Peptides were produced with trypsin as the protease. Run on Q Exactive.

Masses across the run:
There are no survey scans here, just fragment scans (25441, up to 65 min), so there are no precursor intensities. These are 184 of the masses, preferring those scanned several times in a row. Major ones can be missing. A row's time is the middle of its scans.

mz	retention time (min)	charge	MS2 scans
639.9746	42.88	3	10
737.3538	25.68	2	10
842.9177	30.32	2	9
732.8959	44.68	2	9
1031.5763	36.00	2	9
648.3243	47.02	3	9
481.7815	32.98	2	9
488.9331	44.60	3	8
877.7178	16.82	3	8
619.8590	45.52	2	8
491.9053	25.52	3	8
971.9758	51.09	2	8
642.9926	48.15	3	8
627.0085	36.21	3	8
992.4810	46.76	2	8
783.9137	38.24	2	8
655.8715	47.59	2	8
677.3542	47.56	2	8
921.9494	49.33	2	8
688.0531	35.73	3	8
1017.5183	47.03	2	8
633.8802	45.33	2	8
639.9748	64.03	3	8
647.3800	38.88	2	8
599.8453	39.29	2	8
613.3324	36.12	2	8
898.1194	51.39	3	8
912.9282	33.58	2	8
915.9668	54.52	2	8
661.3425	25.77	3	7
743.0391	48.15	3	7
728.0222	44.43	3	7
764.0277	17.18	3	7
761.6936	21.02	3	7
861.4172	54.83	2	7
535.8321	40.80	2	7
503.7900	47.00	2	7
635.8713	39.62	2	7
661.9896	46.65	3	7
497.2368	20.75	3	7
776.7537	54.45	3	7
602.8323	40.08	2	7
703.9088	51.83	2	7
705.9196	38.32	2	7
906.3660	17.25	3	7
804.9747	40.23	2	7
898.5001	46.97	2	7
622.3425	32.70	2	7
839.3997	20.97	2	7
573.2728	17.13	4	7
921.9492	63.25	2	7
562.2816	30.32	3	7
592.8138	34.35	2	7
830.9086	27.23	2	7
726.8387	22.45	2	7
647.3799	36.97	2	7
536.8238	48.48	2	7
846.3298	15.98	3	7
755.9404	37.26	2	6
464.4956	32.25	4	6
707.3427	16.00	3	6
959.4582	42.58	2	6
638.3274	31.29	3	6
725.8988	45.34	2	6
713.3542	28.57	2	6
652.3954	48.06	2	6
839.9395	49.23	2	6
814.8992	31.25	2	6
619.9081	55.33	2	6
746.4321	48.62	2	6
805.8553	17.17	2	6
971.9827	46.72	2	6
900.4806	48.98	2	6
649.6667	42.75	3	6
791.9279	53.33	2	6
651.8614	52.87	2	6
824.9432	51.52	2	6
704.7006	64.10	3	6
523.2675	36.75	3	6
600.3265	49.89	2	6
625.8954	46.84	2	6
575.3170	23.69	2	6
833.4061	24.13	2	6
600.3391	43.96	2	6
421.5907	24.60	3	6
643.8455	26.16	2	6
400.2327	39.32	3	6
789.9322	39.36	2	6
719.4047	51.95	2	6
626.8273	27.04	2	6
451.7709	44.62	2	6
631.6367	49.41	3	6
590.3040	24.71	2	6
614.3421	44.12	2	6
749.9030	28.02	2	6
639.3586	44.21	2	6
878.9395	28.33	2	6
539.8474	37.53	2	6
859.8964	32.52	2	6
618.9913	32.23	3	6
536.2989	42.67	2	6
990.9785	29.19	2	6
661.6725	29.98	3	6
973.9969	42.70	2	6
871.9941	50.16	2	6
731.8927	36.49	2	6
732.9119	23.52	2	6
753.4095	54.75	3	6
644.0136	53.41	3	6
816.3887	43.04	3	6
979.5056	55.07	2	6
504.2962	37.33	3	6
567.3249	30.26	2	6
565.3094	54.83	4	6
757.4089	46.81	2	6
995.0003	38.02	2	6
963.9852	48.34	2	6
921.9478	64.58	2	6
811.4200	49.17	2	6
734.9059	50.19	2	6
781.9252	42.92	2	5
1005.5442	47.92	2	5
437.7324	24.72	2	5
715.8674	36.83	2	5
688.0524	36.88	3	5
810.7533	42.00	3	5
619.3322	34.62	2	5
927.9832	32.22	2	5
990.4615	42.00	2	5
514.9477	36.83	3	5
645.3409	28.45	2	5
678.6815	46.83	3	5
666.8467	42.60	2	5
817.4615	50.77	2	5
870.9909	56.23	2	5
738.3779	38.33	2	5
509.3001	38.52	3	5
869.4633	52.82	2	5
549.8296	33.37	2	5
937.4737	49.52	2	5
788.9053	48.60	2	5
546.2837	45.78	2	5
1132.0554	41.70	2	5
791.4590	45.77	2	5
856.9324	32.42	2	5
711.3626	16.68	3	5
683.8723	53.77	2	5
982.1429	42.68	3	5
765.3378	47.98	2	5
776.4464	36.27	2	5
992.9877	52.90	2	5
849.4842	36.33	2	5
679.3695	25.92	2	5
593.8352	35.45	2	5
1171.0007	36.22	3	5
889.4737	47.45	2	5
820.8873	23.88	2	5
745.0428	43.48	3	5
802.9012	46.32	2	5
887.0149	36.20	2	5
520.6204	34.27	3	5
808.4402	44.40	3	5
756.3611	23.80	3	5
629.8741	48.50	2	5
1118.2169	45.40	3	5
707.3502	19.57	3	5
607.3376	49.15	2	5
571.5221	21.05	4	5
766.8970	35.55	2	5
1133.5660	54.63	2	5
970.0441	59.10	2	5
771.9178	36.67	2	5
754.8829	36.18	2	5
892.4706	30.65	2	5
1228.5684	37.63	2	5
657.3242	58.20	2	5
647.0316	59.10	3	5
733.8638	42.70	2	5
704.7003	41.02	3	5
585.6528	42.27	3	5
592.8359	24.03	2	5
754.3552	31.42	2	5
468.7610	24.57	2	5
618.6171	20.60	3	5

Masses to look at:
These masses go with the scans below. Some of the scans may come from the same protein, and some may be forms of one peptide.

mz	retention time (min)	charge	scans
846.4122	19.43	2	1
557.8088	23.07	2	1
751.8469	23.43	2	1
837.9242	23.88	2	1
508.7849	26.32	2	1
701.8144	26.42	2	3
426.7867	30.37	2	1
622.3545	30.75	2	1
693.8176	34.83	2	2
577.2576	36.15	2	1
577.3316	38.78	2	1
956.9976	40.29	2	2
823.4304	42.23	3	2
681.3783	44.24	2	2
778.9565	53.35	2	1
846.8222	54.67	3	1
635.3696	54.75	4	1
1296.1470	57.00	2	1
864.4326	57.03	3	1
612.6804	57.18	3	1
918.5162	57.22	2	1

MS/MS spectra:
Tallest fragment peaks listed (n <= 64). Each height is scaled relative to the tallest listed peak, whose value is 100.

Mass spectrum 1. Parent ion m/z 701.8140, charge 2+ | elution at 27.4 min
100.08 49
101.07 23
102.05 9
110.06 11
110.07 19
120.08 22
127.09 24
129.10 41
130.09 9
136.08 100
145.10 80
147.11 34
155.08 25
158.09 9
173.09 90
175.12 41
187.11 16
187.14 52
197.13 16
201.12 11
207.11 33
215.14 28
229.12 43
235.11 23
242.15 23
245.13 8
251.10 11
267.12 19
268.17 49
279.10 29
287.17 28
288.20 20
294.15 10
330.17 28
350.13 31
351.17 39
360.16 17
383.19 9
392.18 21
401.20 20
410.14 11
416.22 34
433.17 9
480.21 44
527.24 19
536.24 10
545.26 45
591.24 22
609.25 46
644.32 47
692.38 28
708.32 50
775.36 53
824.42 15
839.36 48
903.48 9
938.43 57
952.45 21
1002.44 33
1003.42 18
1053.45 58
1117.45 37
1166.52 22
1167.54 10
Peaks accounted for:
ion	m/z
y_1	147.11
y_2	294.15
y_3	351.17
y_4	480.21
y_5	609.25
y_6	708.32
y_7	839.36
y_8	1002.44
y_9	1117.45
b_2	173.09
b_4	401.20
y_1-18	129.10
y_1-17	130.09
y_3-64	287.17
y_4-64	416.22
y_5-64	545.26
y_5-18	591.24
y_6-64	644.32
y_7-64	775.36
y_8-64	938.43
y_9-64	1053.45
b_2-18	155.08
b_3-18	268.17
b_4-18	383.19
a_2	145.10
int TLD	330.17
int MVE	360.16
int LDY	392.18
int DYM	410.14
imm. E	102.05
imm. Y	136.08
Match: ATLDYMVEEGM(ox)K (99%)

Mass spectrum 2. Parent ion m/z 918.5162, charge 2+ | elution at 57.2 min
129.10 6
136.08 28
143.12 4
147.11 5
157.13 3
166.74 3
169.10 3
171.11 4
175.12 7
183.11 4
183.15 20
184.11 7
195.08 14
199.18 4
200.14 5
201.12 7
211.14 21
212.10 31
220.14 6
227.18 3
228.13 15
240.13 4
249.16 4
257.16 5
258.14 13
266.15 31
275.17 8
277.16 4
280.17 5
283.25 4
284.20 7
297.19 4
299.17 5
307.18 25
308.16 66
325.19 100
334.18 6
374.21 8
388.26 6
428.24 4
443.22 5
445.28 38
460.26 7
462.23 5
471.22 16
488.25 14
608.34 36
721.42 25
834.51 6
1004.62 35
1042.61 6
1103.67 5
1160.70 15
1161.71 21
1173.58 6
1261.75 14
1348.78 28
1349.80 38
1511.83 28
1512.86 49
Peaks accounted for:
ion	m/z
y_1	147.11
y_2	275.17
y_3	388.26
y_4	445.28
y_5	608.34
y_6	721.42
y_7	834.51
y_9	1004.62
y_10	1103.67
y_11	1160.70
y_12	1261.75
y_13	1348.78
y_14	1511.83
b_2	212.10
b_3	325.19
b_4	488.25
y_1-18	129.10
y_2-18	257.16
y_2-17	258.14
y_4-17	428.24
b_2-17	195.08
b_3-18	307.18
b_3-17	308.16
b_4-17	471.22
a_2	184.11
a_3	297.19
int GL-28	143.12
int GL	171.11
int PI-28	183.15
int LL-28	199.18
int PI	211.14
int LL	227.18
int IY-28	249.16
int IY	277.16
int GLL	284.20
int GLQ	299.17
int LYG	334.18
int PIY	374.21
int YGLQ	462.23
imm. Y	136.08
Match: NPIYSTGVGLLLYGLQK (99%)

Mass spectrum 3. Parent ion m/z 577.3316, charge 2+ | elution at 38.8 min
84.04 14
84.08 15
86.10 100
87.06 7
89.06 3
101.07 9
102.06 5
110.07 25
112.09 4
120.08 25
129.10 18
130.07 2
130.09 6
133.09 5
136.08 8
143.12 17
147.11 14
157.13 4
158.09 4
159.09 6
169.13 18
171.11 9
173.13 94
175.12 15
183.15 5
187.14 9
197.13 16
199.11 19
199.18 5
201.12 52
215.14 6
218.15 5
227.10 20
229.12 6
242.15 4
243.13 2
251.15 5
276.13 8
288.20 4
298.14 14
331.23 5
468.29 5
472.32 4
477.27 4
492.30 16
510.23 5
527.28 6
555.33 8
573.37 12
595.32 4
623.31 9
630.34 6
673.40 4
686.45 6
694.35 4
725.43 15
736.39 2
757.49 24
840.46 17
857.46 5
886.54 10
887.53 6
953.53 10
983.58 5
Peaks accounted for:
ion	m/z
y_1	147.11
y_2	218.15
y_3	331.23
y_4	468.29
y_5	555.33
y_7	725.43
y_8	840.46
y_9	953.53
y_9^2+	477.27
b_2	201.12
y_1-18	129.10
y_1-17	130.09
a_2	173.13
int LD	229.12
int HL	251.15
imm. K-17	84.08
imm. L/I	86.10
imm. H	110.07
Match: SLLDGLSHLAK (99%)
Probably mixed in: VAPEALTLLAR, 2+, precursor 577.35. Ions: b_2 171.11, y_1 175.12, y_4 472.32, y_5 573.37, y_6 686.45, y_7 757.49, y_8 886.54, y_9 983.58

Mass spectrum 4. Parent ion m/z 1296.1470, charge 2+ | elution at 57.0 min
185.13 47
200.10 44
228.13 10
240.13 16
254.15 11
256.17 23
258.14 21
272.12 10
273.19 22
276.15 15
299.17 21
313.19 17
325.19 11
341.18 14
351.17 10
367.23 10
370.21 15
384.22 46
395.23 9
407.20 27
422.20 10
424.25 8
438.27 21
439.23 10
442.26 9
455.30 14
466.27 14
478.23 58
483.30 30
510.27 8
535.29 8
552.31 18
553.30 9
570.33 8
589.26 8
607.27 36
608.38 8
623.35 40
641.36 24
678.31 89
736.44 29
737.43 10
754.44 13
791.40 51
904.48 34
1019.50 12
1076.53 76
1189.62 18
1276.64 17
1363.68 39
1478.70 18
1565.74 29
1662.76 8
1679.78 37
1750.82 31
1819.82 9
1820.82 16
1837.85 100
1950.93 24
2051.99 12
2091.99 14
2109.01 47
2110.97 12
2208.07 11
Peaks accounted for:
ion	m/z
y_2	276.15
y_3	407.20
y_4	478.23
y_5	607.27
y_6	678.31
y_7	791.40
y_8	904.48
y_9	1019.50
y_10	1076.53
y_11	1189.62
y_12	1276.64
y_13	1363.68
y_14	1478.70
y_15	1565.74
y_16	1679.78
y_17	1750.82
y_18	1837.85
y_19	1950.93
y_20	2051.99
y_21	2109.01
y_22	2208.07
b_2	185.13
b_3	256.17
b_4	384.22
b_5	483.30
b_7	641.36
b_8	754.44
y_2-18	258.14
y_5-18	589.26
y_16-17	1662.76
y_18-18	1819.82
y_18-17	1820.82
y_21-17	2091.99
b_5-17	466.27
b_7-18	623.35
b_8-18	736.44
a_5	455.30
int AQ	200.10
int QV	228.13
int AEA	272.12
int AQV	299.17
int IAQ	313.19
Match: AIAQVGTISANSDSSIGDIIAEAMEK (99%)

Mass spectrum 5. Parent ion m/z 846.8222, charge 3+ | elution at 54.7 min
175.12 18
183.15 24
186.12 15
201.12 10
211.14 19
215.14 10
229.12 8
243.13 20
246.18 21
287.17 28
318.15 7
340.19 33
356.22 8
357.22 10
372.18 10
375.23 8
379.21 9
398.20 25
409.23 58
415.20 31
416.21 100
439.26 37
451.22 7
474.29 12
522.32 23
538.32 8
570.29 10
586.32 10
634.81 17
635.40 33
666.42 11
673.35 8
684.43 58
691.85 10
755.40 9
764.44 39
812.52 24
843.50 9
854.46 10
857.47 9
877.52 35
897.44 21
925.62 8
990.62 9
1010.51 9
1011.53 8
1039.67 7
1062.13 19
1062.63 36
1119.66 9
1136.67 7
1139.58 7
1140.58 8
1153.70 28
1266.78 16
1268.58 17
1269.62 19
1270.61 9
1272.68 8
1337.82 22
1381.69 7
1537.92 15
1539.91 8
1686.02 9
Peaks accounted for:
ion	m/z
y_2	246.18
y_3	375.23
y_4	474.29
y_6	684.43
y_7	812.52
y_8	925.62
y_9	1039.67
y_10	1153.70
y_11	1266.78
y_12	1337.82
y_14	1537.92
y_19^2+	1062.13
b_3	287.17
b_4	416.21
b_7	755.40
b_8	854.46
b_12	1272.68
y_3-18	357.22
y_6-18	666.42
y_10-17	1136.67
b_4-18	398.20
int EPI	340.19
int PIEV	439.26
int PIVEV	538.32
int PIEVF	586.32
int PIEVFS	673.35
y_19^2+ 13C	1062.63
Match: TGKEPIEVFSLAINNIKPIVEVK (99%)

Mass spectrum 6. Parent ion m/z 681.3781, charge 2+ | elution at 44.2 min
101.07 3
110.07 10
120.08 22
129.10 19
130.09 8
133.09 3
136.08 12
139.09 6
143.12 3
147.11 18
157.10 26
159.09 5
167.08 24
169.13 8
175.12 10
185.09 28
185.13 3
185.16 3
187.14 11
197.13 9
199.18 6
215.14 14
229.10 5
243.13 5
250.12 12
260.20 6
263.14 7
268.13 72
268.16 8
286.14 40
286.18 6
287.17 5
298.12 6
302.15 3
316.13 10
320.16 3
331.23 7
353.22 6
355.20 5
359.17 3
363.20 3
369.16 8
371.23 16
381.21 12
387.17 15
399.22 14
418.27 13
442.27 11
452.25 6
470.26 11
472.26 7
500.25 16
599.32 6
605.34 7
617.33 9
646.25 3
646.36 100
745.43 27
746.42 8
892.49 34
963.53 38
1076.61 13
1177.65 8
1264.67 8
Peaks accounted for:
ion	m/z
y_1	147.11
y_2	260.20
y_3	331.23
y_4	418.27
y_6	646.36
y_7	745.43
y_8	892.49
y_9	963.53
y_10	1076.61
b_2	185.09
b_3	286.14
b_4	399.22
b_5	470.26
b_6	617.33
y_1-18	129.10
y_1-17	130.09
b_2-18	167.08
b_3-18	268.13
b_4-18	381.21
b_5-18	452.25
b_6-18	599.32
a_2	157.10
a_4	371.23
a_5	442.27
int VP-28	169.13
int LA	185.13
int TL-28	187.14
int VP	197.13
int TL	215.14
int PM	229.10
int TLA-18	268.16
int TLA	286.18
int PMS-18	298.12
int PMS	316.13
int PMSA	387.17
int PMSAL	500.25
imm. F	120.08
Match: PSTLAFVPMSALK (99%)

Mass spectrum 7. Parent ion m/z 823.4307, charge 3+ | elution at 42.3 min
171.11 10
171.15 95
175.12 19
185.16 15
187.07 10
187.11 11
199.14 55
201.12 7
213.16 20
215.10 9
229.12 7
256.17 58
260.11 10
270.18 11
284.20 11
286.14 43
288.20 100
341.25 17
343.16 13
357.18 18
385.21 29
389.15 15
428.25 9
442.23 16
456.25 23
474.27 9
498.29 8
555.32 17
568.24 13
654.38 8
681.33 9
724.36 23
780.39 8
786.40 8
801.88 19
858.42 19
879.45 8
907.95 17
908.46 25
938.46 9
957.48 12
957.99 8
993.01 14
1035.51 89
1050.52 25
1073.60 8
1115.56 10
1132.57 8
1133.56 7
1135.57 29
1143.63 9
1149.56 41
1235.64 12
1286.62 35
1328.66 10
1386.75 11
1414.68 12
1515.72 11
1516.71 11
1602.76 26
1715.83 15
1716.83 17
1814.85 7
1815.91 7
Peaks accounted for:
ion	m/z
y_1	175.12
y_2	288.20
y_4	474.27
y_6	724.36
y_8	938.46
y_9	1035.51
y_10	1149.56
y_11	1286.62
y_12	1414.68
y_13	1515.72
y_14	1602.76
y_14^2+	801.88
y_15	1715.83
y_15^2+	858.42
y_16^2+	907.95
y_18^2+	993.01
y_19^2+	1050.52
y_21^2+	1135.57
b_2	199.14
b_3	256.17
b_6	555.32
b_7	654.38
a_2	171.15
int GI	171.11
int VL-28	185.16
int DA	187.07
int VS	187.11
int LS	201.12
int VL	213.16
int DV	215.10
int ID	229.12
int VGI	270.18
int GID	286.14
int GIDA	357.18
int VGID	385.21
y_16^2+ 13C	908.46
y_15 13C	1716.83
Match: VVGIDAVVLSTQHNPDVSYADLR (99%)

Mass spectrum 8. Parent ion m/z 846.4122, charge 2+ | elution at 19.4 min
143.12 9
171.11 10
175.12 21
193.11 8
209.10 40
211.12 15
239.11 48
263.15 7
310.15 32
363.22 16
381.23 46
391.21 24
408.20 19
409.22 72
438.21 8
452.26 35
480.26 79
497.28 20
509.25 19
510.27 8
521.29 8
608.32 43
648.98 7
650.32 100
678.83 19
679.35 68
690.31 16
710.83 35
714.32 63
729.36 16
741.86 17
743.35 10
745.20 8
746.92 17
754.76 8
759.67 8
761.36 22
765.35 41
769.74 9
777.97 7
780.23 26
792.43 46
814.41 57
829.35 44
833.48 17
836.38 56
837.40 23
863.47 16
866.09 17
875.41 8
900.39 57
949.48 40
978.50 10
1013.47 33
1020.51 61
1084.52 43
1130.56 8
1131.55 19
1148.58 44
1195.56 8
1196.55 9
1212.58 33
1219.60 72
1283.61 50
Peaks accounted for:
ion	m/z
y_1	175.12
y_4	510.27
y_6	714.32
y_7	829.35
y_8	900.39
y_9	1013.47
y_10	1084.52
y_11	1212.58
y_12	1283.61
y_13^2+	710.83
y_14^2+	761.36
b_2	171.11
b_4	409.22
b_5	480.26
b_6	608.32
b_7	679.35
b_8	792.43
b_9	863.47
b_10	978.50
y_6-64	650.32
y_7-64	765.35
y_9-64	949.48
y_10-64	1020.51
y_11-64	1148.58
y_11-17	1195.56
y_12-64	1219.60
y_13-64^2+	678.83
y_14-64^2+	729.36
b_4-18	391.21
a_2	143.12
a_4	381.23
a_5	452.26
precursor-64^2+	814.41
precursor-18^2+	837.40
int HA	209.10
int TH-28	211.12
int TH	239.11
int THA	310.15
int HAQA	408.20
int THAQ	438.21
Match: AVTHAQAIAN(deam)GM(ox)SFTR (99%)

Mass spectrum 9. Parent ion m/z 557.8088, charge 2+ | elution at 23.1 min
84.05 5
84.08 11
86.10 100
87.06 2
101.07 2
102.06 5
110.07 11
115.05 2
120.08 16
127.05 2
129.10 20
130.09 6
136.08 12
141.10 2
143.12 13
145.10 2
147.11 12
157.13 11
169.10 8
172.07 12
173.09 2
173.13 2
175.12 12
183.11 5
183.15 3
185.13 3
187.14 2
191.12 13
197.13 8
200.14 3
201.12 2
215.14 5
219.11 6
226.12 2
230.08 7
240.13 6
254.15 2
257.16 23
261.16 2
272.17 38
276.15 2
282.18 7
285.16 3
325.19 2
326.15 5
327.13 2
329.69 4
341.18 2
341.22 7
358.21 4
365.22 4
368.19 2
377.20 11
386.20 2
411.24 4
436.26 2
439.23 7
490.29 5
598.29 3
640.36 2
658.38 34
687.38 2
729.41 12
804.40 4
Peaks accounted for:
ion	m/z
y_1	147.11
y_2	276.15
y_3	377.20
y_4	490.29
y_6	658.38
y_6^2+	329.69
y_7	729.41
b_2	115.05
b_3	172.07
b_4	285.16
b_5	386.20
y_1-18	129.10
y_1-17	130.09
b_5-18	368.19
b_6-18	439.23
a_2	87.06
a_4	257.16
a_5	358.21
int AP-28	141.10
int TA-28	145.10
int AL-28	157.13
int AP	169.10
int TA	173.09
int AL	185.13
int LT-28	187.14
int LT-18	197.13
int LT	215.14
int APA	240.13
int PAL	282.18
int TAPA	341.18
imm. E-18	84.05
imm. K-17	84.08
imm. L/I	86.10
imm. E	102.06
Match: GGGLTAPALTEK (99%)

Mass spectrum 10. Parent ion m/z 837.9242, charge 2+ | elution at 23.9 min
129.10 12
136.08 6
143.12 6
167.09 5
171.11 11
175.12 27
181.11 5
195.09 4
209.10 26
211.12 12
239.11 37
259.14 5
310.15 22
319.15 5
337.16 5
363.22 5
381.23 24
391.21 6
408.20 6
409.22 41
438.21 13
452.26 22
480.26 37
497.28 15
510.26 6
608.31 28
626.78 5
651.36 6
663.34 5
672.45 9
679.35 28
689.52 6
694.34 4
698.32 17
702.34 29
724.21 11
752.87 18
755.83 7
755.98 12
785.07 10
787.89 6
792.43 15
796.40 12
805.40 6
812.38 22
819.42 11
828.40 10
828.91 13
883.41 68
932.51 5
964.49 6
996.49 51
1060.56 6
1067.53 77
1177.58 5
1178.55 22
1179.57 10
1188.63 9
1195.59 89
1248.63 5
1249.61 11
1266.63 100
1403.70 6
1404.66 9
Relative to scan 8, this peptide measures about 16.98 Da lighter. The peaks in common include scan 8's b_2, b_4, b_5, b_6, b_7, b_8, y_1 and y_4. Moved by the same mass: scan 8's y_7 to 812.38, y_8 to 883.41, y_9 to 996.49, y_10 to 1067.53, y_11 to 1195.59.
Peaks accounted for:
ion	m/z
y_1	175.12
y_4	510.26
y_6	698.32
y_7	812.38
y_8	883.41
y_9	996.49
y_10	1067.53
y_11	1195.59
y_12	1266.63
y_13	1403.70
y_13^2+	702.34
y_14^2+	752.87
b_2	171.11
b_4	409.22
b_5	480.26
b_6	608.31
b_7	679.35
b_8	792.43
y_2-17	259.14
y_11-18	1177.58
y_11-17	1178.55
y_12-18	1248.63
y_12-17	1249.61
b_4-18	391.21
a_2	143.12
a_4	381.23
a_5	452.26
a_7	651.36
precursor-18^2+	828.91
int HA-28	181.11
int HA	209.10
int TH-28	211.12
int TH	239.11
int THA	310.15
int HAQ	337.16
int HAQA	408.20
Match: AVTHAQAIANGMSFTR (99%)

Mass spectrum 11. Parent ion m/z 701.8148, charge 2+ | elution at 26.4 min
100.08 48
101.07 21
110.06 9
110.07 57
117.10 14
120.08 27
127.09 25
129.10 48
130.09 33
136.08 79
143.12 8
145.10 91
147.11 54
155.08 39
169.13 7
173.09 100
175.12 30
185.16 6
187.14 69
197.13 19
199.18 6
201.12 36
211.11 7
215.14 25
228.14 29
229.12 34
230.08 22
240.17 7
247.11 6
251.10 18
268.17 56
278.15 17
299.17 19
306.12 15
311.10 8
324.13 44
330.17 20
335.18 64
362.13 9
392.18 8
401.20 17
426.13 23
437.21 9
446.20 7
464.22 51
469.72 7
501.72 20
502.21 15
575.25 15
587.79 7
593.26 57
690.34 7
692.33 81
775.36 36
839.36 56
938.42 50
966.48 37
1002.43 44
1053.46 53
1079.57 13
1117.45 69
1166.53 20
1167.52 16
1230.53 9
Same precursor as scan 1. A modification may sit on another residue here, which would move the fragments between the two sites. Recurring here: scan 1's b_2, b_4, y_1, y_7, y_8 and y_9.
Peaks accounted for:
ion	m/z
y_1	147.11
y_2	278.15
y_3	335.18
y_4	464.22
y_5	593.26
y_6	692.33
y_7	839.36
y_8	1002.43
y_8^2+	501.72
y_9	1117.45
y_10	1230.53
b_2	173.09
b_4	401.20
y_1-18	129.10
y_1-17	130.09
y_4-18	446.20
y_5-18	575.25
y_7-64	775.36
y_8-64	938.42
y_8-64^2+	469.72
y_9-64	1053.46
y_10-64	1166.53
b_2-18	155.08
b_3-18	268.17
a_2	145.10
int TL-28	187.14
int TL-18	197.13
int LD-28	201.12
int TL	215.14
int LD	229.12
int YM(ox)	311.10
int TLD	330.17
int LDY	392.18
int DYM(ox)	426.13
imm. Y	136.08
Match: ATLDYM(ox)VEEGMK (99%)

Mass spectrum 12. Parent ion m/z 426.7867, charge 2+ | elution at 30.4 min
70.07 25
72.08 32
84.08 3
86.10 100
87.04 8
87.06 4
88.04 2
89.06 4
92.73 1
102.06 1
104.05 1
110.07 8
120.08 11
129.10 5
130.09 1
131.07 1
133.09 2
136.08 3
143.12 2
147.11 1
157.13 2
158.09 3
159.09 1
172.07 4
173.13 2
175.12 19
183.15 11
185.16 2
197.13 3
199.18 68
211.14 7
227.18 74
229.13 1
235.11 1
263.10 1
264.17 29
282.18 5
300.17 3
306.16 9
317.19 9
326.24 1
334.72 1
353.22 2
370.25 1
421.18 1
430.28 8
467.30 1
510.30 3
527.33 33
Peaks accounted for:
ion	m/z
y_1	175.12
y_3	317.19
y_4	430.28
y_5	527.33
y_5^2+	264.17
y_7^2+	370.25
b_2	227.18
b_3	326.24
y_1-17	158.09
y_2-17	229.13
y_3-17	300.17
y_5-17	510.30
a_2	199.18
int PL-28	183.15
int VP	197.13
int PL	211.14
int PLA	282.18
int PLAA	353.22
imm. P	70.07
imm. V	72.08
imm. L/I	86.10
Match: LLVPLAAR (99%)

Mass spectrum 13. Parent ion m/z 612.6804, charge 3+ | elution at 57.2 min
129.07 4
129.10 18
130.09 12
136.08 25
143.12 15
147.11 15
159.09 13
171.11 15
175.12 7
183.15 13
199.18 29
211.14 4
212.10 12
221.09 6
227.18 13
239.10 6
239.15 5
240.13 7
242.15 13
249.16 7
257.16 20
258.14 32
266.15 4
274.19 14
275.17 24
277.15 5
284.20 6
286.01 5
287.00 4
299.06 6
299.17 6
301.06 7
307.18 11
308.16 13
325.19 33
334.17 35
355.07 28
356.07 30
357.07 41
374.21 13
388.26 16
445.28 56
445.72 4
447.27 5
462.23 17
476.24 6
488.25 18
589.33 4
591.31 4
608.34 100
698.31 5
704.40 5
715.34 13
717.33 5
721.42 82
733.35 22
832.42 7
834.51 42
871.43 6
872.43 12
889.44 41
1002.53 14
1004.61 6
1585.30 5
The same neutral mass as scan 2, at another charge and at about the same time. Shared peaks include scan 2's y_1, y_2, y_3, y_4, y_5, y_6, y_7 and y_9.
Peaks accounted for:
ion	m/z
y_1	147.11
y_2	275.17
y_3	388.26
y_4	445.28
y_5	608.34
y_6	721.42
y_7	834.51
y_9	1004.61
b_2	212.10
b_3	325.19
b_4	488.25
b_7	733.35
b_8	832.42
b_9	889.44
b_10	1002.53
y_1-18	129.10
y_1-17	130.09
y_2-18	257.16
y_2-17	258.14
y_5-17	591.31
y_6-17	704.40
b_3-18	307.18
b_3-17	308.16
b_7-18	715.34
b_9-18	871.43
int GL-28	143.12
int GL	171.11
int PI-28	183.15
int LL-28	199.18
int PI	211.14
int YG	221.09
int LL	227.18
int LQ	242.15
int IY-28	249.16
int IY	277.15
int GLL	284.20
int GLQ	299.17
int LYG	334.17
int PIY	374.21
int YGLQ	462.23
imm. Y	136.08
Match: NPIYSTGVGLLLYGLQK (99%)

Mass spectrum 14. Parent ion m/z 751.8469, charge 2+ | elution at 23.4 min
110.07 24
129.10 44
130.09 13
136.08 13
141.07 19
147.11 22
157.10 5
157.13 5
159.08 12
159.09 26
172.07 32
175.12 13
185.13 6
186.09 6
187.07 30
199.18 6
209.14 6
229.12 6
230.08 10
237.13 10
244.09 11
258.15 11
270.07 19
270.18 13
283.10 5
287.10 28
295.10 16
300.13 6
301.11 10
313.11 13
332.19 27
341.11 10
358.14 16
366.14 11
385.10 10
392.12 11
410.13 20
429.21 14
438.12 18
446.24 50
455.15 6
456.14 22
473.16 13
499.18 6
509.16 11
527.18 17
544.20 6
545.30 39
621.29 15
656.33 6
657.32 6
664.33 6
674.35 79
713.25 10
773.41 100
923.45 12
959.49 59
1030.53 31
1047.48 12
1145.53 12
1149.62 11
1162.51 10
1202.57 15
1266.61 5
Peaks accounted for: no assignments
Match: no peptide assigned

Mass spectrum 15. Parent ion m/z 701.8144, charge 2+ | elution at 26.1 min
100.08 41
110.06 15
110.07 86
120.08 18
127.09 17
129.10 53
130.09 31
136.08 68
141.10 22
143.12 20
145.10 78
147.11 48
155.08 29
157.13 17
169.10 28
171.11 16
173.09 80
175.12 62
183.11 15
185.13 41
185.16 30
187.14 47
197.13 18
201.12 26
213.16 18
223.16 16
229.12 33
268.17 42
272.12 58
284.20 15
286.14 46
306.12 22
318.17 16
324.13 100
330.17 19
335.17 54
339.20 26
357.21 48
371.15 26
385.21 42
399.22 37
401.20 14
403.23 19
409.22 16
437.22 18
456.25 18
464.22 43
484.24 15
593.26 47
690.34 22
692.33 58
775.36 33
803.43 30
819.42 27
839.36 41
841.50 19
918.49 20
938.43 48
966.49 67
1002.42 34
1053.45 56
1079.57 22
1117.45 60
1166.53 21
The same precursor as scan 1. A modification may sit on another residue here, which would move the fragments between the two sites. The peaks in common include that scan's b_2, b_4, y_1, y_7, y_8 and y_9.
Peaks accounted for:
ion	m/z
y_1	147.11
y_3	335.17
y_4	464.22
y_5	593.26
y_6	692.33
y_7	839.36
y_8	1002.42
y_9	1117.45
b_2	173.09
b_4	401.20
y_1-18	129.10
y_1-17	130.09
y_7-64	775.36
y_8-64	938.43
y_9-64	1053.45
y_10-64	1166.53
b_2-18	155.08
b_3-18	268.17
a_2	145.10
int TLD	330.17
imm. Y	136.08
Match: ATLDYM(ox)VEEGMK (99%)

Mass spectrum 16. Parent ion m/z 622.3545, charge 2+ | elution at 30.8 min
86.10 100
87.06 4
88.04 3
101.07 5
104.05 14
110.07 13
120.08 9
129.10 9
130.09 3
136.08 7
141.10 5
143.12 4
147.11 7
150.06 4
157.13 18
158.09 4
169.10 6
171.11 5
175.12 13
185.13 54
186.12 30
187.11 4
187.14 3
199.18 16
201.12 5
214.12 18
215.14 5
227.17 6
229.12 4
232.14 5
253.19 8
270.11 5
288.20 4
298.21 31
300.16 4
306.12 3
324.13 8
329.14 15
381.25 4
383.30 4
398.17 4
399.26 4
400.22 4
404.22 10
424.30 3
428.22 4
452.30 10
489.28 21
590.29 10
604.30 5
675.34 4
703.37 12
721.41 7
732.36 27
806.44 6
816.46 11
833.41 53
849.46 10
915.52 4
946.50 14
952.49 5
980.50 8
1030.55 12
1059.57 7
Peaks accounted for:
ion	m/z
y_1	175.12
y_2	232.14
y_5	489.28
y_6	604.30
y_7	675.34
y_8	732.36
y_9	833.41
y_10	946.50
y_11	1059.57
b_2	185.13
b_3	298.21
y_1-17	158.09
a_2	157.13
int GI-28	143.12
int GI	171.11
int IT-28	187.14
int LI-28	199.18
int IT	215.14
int LI	227.17
int ALIT	399.26
imm. L/I	86.10
imm. D	88.04
Match: IALITGADSGIGR (99%)

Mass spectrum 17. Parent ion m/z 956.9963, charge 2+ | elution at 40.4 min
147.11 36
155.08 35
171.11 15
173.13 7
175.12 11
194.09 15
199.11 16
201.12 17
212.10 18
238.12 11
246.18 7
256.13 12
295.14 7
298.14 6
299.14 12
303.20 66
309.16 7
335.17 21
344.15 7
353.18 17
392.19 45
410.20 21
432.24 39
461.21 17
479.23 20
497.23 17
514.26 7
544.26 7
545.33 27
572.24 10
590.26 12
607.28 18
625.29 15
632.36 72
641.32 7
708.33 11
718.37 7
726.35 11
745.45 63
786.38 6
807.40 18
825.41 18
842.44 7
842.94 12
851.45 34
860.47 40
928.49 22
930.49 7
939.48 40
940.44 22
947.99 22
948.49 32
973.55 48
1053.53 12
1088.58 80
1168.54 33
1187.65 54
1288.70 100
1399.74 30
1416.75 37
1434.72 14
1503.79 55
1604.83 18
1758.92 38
Peaks accounted for: no assignments
Match: not identified

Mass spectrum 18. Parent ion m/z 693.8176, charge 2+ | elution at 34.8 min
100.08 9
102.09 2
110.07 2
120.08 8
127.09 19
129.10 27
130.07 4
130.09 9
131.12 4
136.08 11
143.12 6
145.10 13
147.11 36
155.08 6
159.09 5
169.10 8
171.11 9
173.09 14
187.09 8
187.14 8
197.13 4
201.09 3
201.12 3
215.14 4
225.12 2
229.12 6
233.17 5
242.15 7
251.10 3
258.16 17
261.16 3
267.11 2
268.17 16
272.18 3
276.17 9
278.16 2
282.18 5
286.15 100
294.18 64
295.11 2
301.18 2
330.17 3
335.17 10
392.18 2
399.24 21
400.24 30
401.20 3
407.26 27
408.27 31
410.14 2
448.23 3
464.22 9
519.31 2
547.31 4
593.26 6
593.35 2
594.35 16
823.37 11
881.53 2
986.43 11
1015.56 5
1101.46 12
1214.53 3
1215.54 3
Against scan 1, this peptide measures about 15.99 Da lighter. The peaks in common include that scan's b_2, b_4 and y_1. Moved by the same mass: that scan's y_2 to 278.16, y_3 to 335.17, y_4 to 464.22, y_5 to 593.26, y_7 to 823.37.
Peaks accounted for:
ion	m/z
y_1	147.11
y_2	278.16
y_3	335.17
y_4	464.22
y_5	593.26
y_7	823.37
y_8	986.43
y_9	1101.46
y_10	1214.53
b_2	173.09
b_4	401.20
y_1-18	129.10
y_1-17	130.09
b_2-18	155.08
b_3-18	268.17
a_2	145.10
int TLD	330.17
int LDY	392.18
int DYM	410.14
imm. Y	136.08
y_10 13C	1215.54
Match: ATLDYMVEEGMK (99%)

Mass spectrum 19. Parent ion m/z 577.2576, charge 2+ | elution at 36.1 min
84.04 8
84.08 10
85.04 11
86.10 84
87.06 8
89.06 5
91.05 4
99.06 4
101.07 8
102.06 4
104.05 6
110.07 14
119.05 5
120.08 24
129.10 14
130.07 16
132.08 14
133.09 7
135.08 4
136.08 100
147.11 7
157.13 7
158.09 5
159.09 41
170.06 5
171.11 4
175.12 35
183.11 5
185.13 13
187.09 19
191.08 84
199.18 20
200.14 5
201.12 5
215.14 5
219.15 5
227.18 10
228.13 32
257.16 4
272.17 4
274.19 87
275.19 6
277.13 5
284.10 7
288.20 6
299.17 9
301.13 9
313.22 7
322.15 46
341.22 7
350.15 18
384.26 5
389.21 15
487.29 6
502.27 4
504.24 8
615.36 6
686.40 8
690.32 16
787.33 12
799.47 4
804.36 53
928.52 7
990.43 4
Peaks accounted for:
ion	m/z
y_1	175.12
y_2	274.19
y_3	389.21
y_4	504.24
y_5	690.32
y_6	804.36
y_7	990.43
b_2	350.15
y_1-17	158.09
y_2-17	257.16
y_6-17	787.33
a_2	322.15
int WN	301.13
imm. N	87.06
imm. Y	136.08
imm. W	159.09
Match: YWNWDDVR (99%)

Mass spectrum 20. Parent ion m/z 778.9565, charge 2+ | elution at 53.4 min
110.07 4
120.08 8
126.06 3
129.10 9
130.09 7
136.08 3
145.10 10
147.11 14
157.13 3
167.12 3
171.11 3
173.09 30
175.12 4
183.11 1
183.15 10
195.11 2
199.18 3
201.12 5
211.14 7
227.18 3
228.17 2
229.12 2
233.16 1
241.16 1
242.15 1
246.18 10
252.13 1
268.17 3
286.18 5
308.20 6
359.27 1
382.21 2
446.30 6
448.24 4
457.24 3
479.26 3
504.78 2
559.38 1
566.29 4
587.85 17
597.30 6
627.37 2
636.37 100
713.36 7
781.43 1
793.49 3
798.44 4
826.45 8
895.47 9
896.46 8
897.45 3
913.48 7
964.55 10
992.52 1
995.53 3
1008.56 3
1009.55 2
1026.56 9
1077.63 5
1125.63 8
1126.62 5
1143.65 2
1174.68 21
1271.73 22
Peaks accounted for:
ion	m/z
y_1	147.11
y_2	246.18
y_3	359.27
y_4	446.30
y_5	559.38
y_7	793.49
y_9	964.55
y_10	1077.63
y_11	1174.68
y_11^2+	587.85
y_12	1271.73
y_12^2+	636.37
b_2	173.09
b_3	286.18
y_1-18	129.10
y_1-17	130.09
y_2-18	228.17
y_12-18^2+	627.37
b_3-18	268.17
a_2	145.10
int PP-28	167.12
int LG	171.11
int IS-18	183.11
int LP-28	183.15
int PP	195.11
int IS	201.12
int LP	211.14
int LPP	308.20
int PLGN	382.21
int PPLGN	479.26
int PPLGNS	566.29
imm. F	120.08
Match: TALPPLGNSFISLVK (99%)

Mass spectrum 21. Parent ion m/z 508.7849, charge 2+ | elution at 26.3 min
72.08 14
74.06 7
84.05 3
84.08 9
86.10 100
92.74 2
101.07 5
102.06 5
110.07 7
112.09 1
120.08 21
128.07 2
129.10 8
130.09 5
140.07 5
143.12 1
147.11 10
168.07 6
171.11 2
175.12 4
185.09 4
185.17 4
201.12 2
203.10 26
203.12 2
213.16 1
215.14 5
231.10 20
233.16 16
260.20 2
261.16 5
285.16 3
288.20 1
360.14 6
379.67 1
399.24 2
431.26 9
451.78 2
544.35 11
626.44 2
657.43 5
Peaks accounted for:
ion	m/z
y_1	147.11
y_2	260.20
y_4	431.26
y_5	544.35
y_6	657.43
b_2	231.10
b_3	360.14
y_1-18	129.10
y_1-17	130.09
a_1	74.06
a_2	203.10
int LG-28	143.12
int LG	171.11
int LGN	285.16
imm. E-18	84.05
imm. K-17	84.08
imm. L/I	86.10
imm. E	102.06
Match: TEEILGNLK (99%)

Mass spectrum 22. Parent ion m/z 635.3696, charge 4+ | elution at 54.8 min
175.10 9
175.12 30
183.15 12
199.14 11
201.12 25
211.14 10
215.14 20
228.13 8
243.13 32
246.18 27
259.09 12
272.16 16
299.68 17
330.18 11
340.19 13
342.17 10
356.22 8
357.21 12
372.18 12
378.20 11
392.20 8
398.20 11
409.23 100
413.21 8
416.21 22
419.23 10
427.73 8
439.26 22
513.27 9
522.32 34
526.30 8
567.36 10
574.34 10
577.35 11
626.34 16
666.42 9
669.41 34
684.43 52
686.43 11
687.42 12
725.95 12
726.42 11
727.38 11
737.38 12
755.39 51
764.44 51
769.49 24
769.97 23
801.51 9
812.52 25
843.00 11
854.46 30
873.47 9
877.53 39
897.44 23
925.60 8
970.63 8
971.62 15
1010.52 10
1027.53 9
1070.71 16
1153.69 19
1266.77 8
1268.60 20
The same neutral mass as scan 5, in a different charge state and at about the same time. The peaks in common include scan 5's b_4, b_7, b_8, y_2, y_6, y_7, y_10 and y_11.
Peaks accounted for:
ion	m/z
y_2	246.18
y_6	684.43
y_7	812.52
y_10	1153.69
y_10^2+	577.35
y_11	1266.77
y_12^2+	669.41
y_13^2+	725.95
y_15^2+	843.00
b_4	416.21
b_5	513.27
b_6	626.34
b_7	755.39
b_7^2+	378.20
b_8	854.46
b_8^2+	427.73
y_3-18	357.21
y_6-18	666.42
b_4-18	398.20
b_7-18	737.38
int SLA	272.16
int EPI	340.19
int INN	342.17
int AINN	413.21
int FSLA	419.23
int PIEV	439.26
Match: TGKEPIEVFSLAINNIKPIVEVK (99%)

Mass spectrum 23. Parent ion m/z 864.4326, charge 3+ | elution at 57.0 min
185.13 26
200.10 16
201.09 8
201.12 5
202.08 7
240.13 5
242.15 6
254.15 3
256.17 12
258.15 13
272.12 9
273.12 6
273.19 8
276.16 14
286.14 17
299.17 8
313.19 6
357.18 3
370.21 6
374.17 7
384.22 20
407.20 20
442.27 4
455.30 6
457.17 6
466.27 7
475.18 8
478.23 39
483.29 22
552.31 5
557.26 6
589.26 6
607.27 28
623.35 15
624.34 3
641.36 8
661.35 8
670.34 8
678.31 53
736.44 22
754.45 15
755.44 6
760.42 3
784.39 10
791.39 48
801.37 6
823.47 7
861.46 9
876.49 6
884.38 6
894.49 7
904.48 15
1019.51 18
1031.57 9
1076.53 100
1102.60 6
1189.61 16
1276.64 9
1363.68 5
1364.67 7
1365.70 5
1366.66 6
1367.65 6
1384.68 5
Same neutral mass as scan 4, at another charge and at about the same time. Shared peaks include that scan's y_6, y_7, y_8, y_9, y_10, y_11, y_12 and y_13.
Peaks accounted for:
ion	m/z
y_2	276.16
y_3	407.20
y_4	478.23
y_5	607.27
y_6	678.31
y_7	791.39
y_8	904.48
y_9	1019.51
y_10	1076.53
y_11	1189.61
y_12	1276.64
y_13	1363.68
b_2	185.13
b_3	256.17
b_4	384.22
b_5	483.29
b_7	641.36
b_8	754.45
y_2-18	258.15
y_5-18	589.26
b_5-17	466.27
b_7-18	623.35
b_8-18	736.44
b_9-18	823.47
a_5	455.30
int AQ	200.10
int AE	201.09
int IS	201.12
int NS	202.08
int AEA	272.12
int SAN	273.12
int IGD	286.14
int AQV	299.17
int IAQ	313.19
y_13 13C	1364.67
Match: AIAQVGTISANSDSSIGDIIAEAMEK (99%)

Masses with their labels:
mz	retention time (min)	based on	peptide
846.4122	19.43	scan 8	AVTHAQAIAN(deam)GM(ox)SFTR
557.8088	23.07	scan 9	GGGLTAPALTEK
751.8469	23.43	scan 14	no label
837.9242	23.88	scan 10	AVTHAQAIANGMSFTR
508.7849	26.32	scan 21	TEEILGNLK
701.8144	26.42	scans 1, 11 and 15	ATLDYM(ox)VEEGMK
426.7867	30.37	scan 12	LLVPLAAR
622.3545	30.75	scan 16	IALITGADSGIGR
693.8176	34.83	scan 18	ATLDYMVEEGMK
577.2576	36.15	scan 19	YWNWDDVR
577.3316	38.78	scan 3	SLLDGLSHLAK
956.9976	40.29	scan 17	no label
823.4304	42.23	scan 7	VVGIDAVVLSTQHNPDVSYADLR
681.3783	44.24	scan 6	PSTLAFVPMSALK
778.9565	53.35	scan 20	TALPPLGNSFISLVK
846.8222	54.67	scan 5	TGKEPIEVFSLAINNIKPIVEVK
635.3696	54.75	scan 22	TGKEPIEVFSLAINNIKPIVEVK
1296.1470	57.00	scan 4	AIAQVGTISANSDSSIGDIIAEAMEK
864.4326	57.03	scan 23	AIAQVGTISANSDSSIGDIIAEAMEK
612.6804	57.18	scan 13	NPIYSTGVGLLLYGLQK
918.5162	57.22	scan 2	NPIYSTGVGLLLYGLQK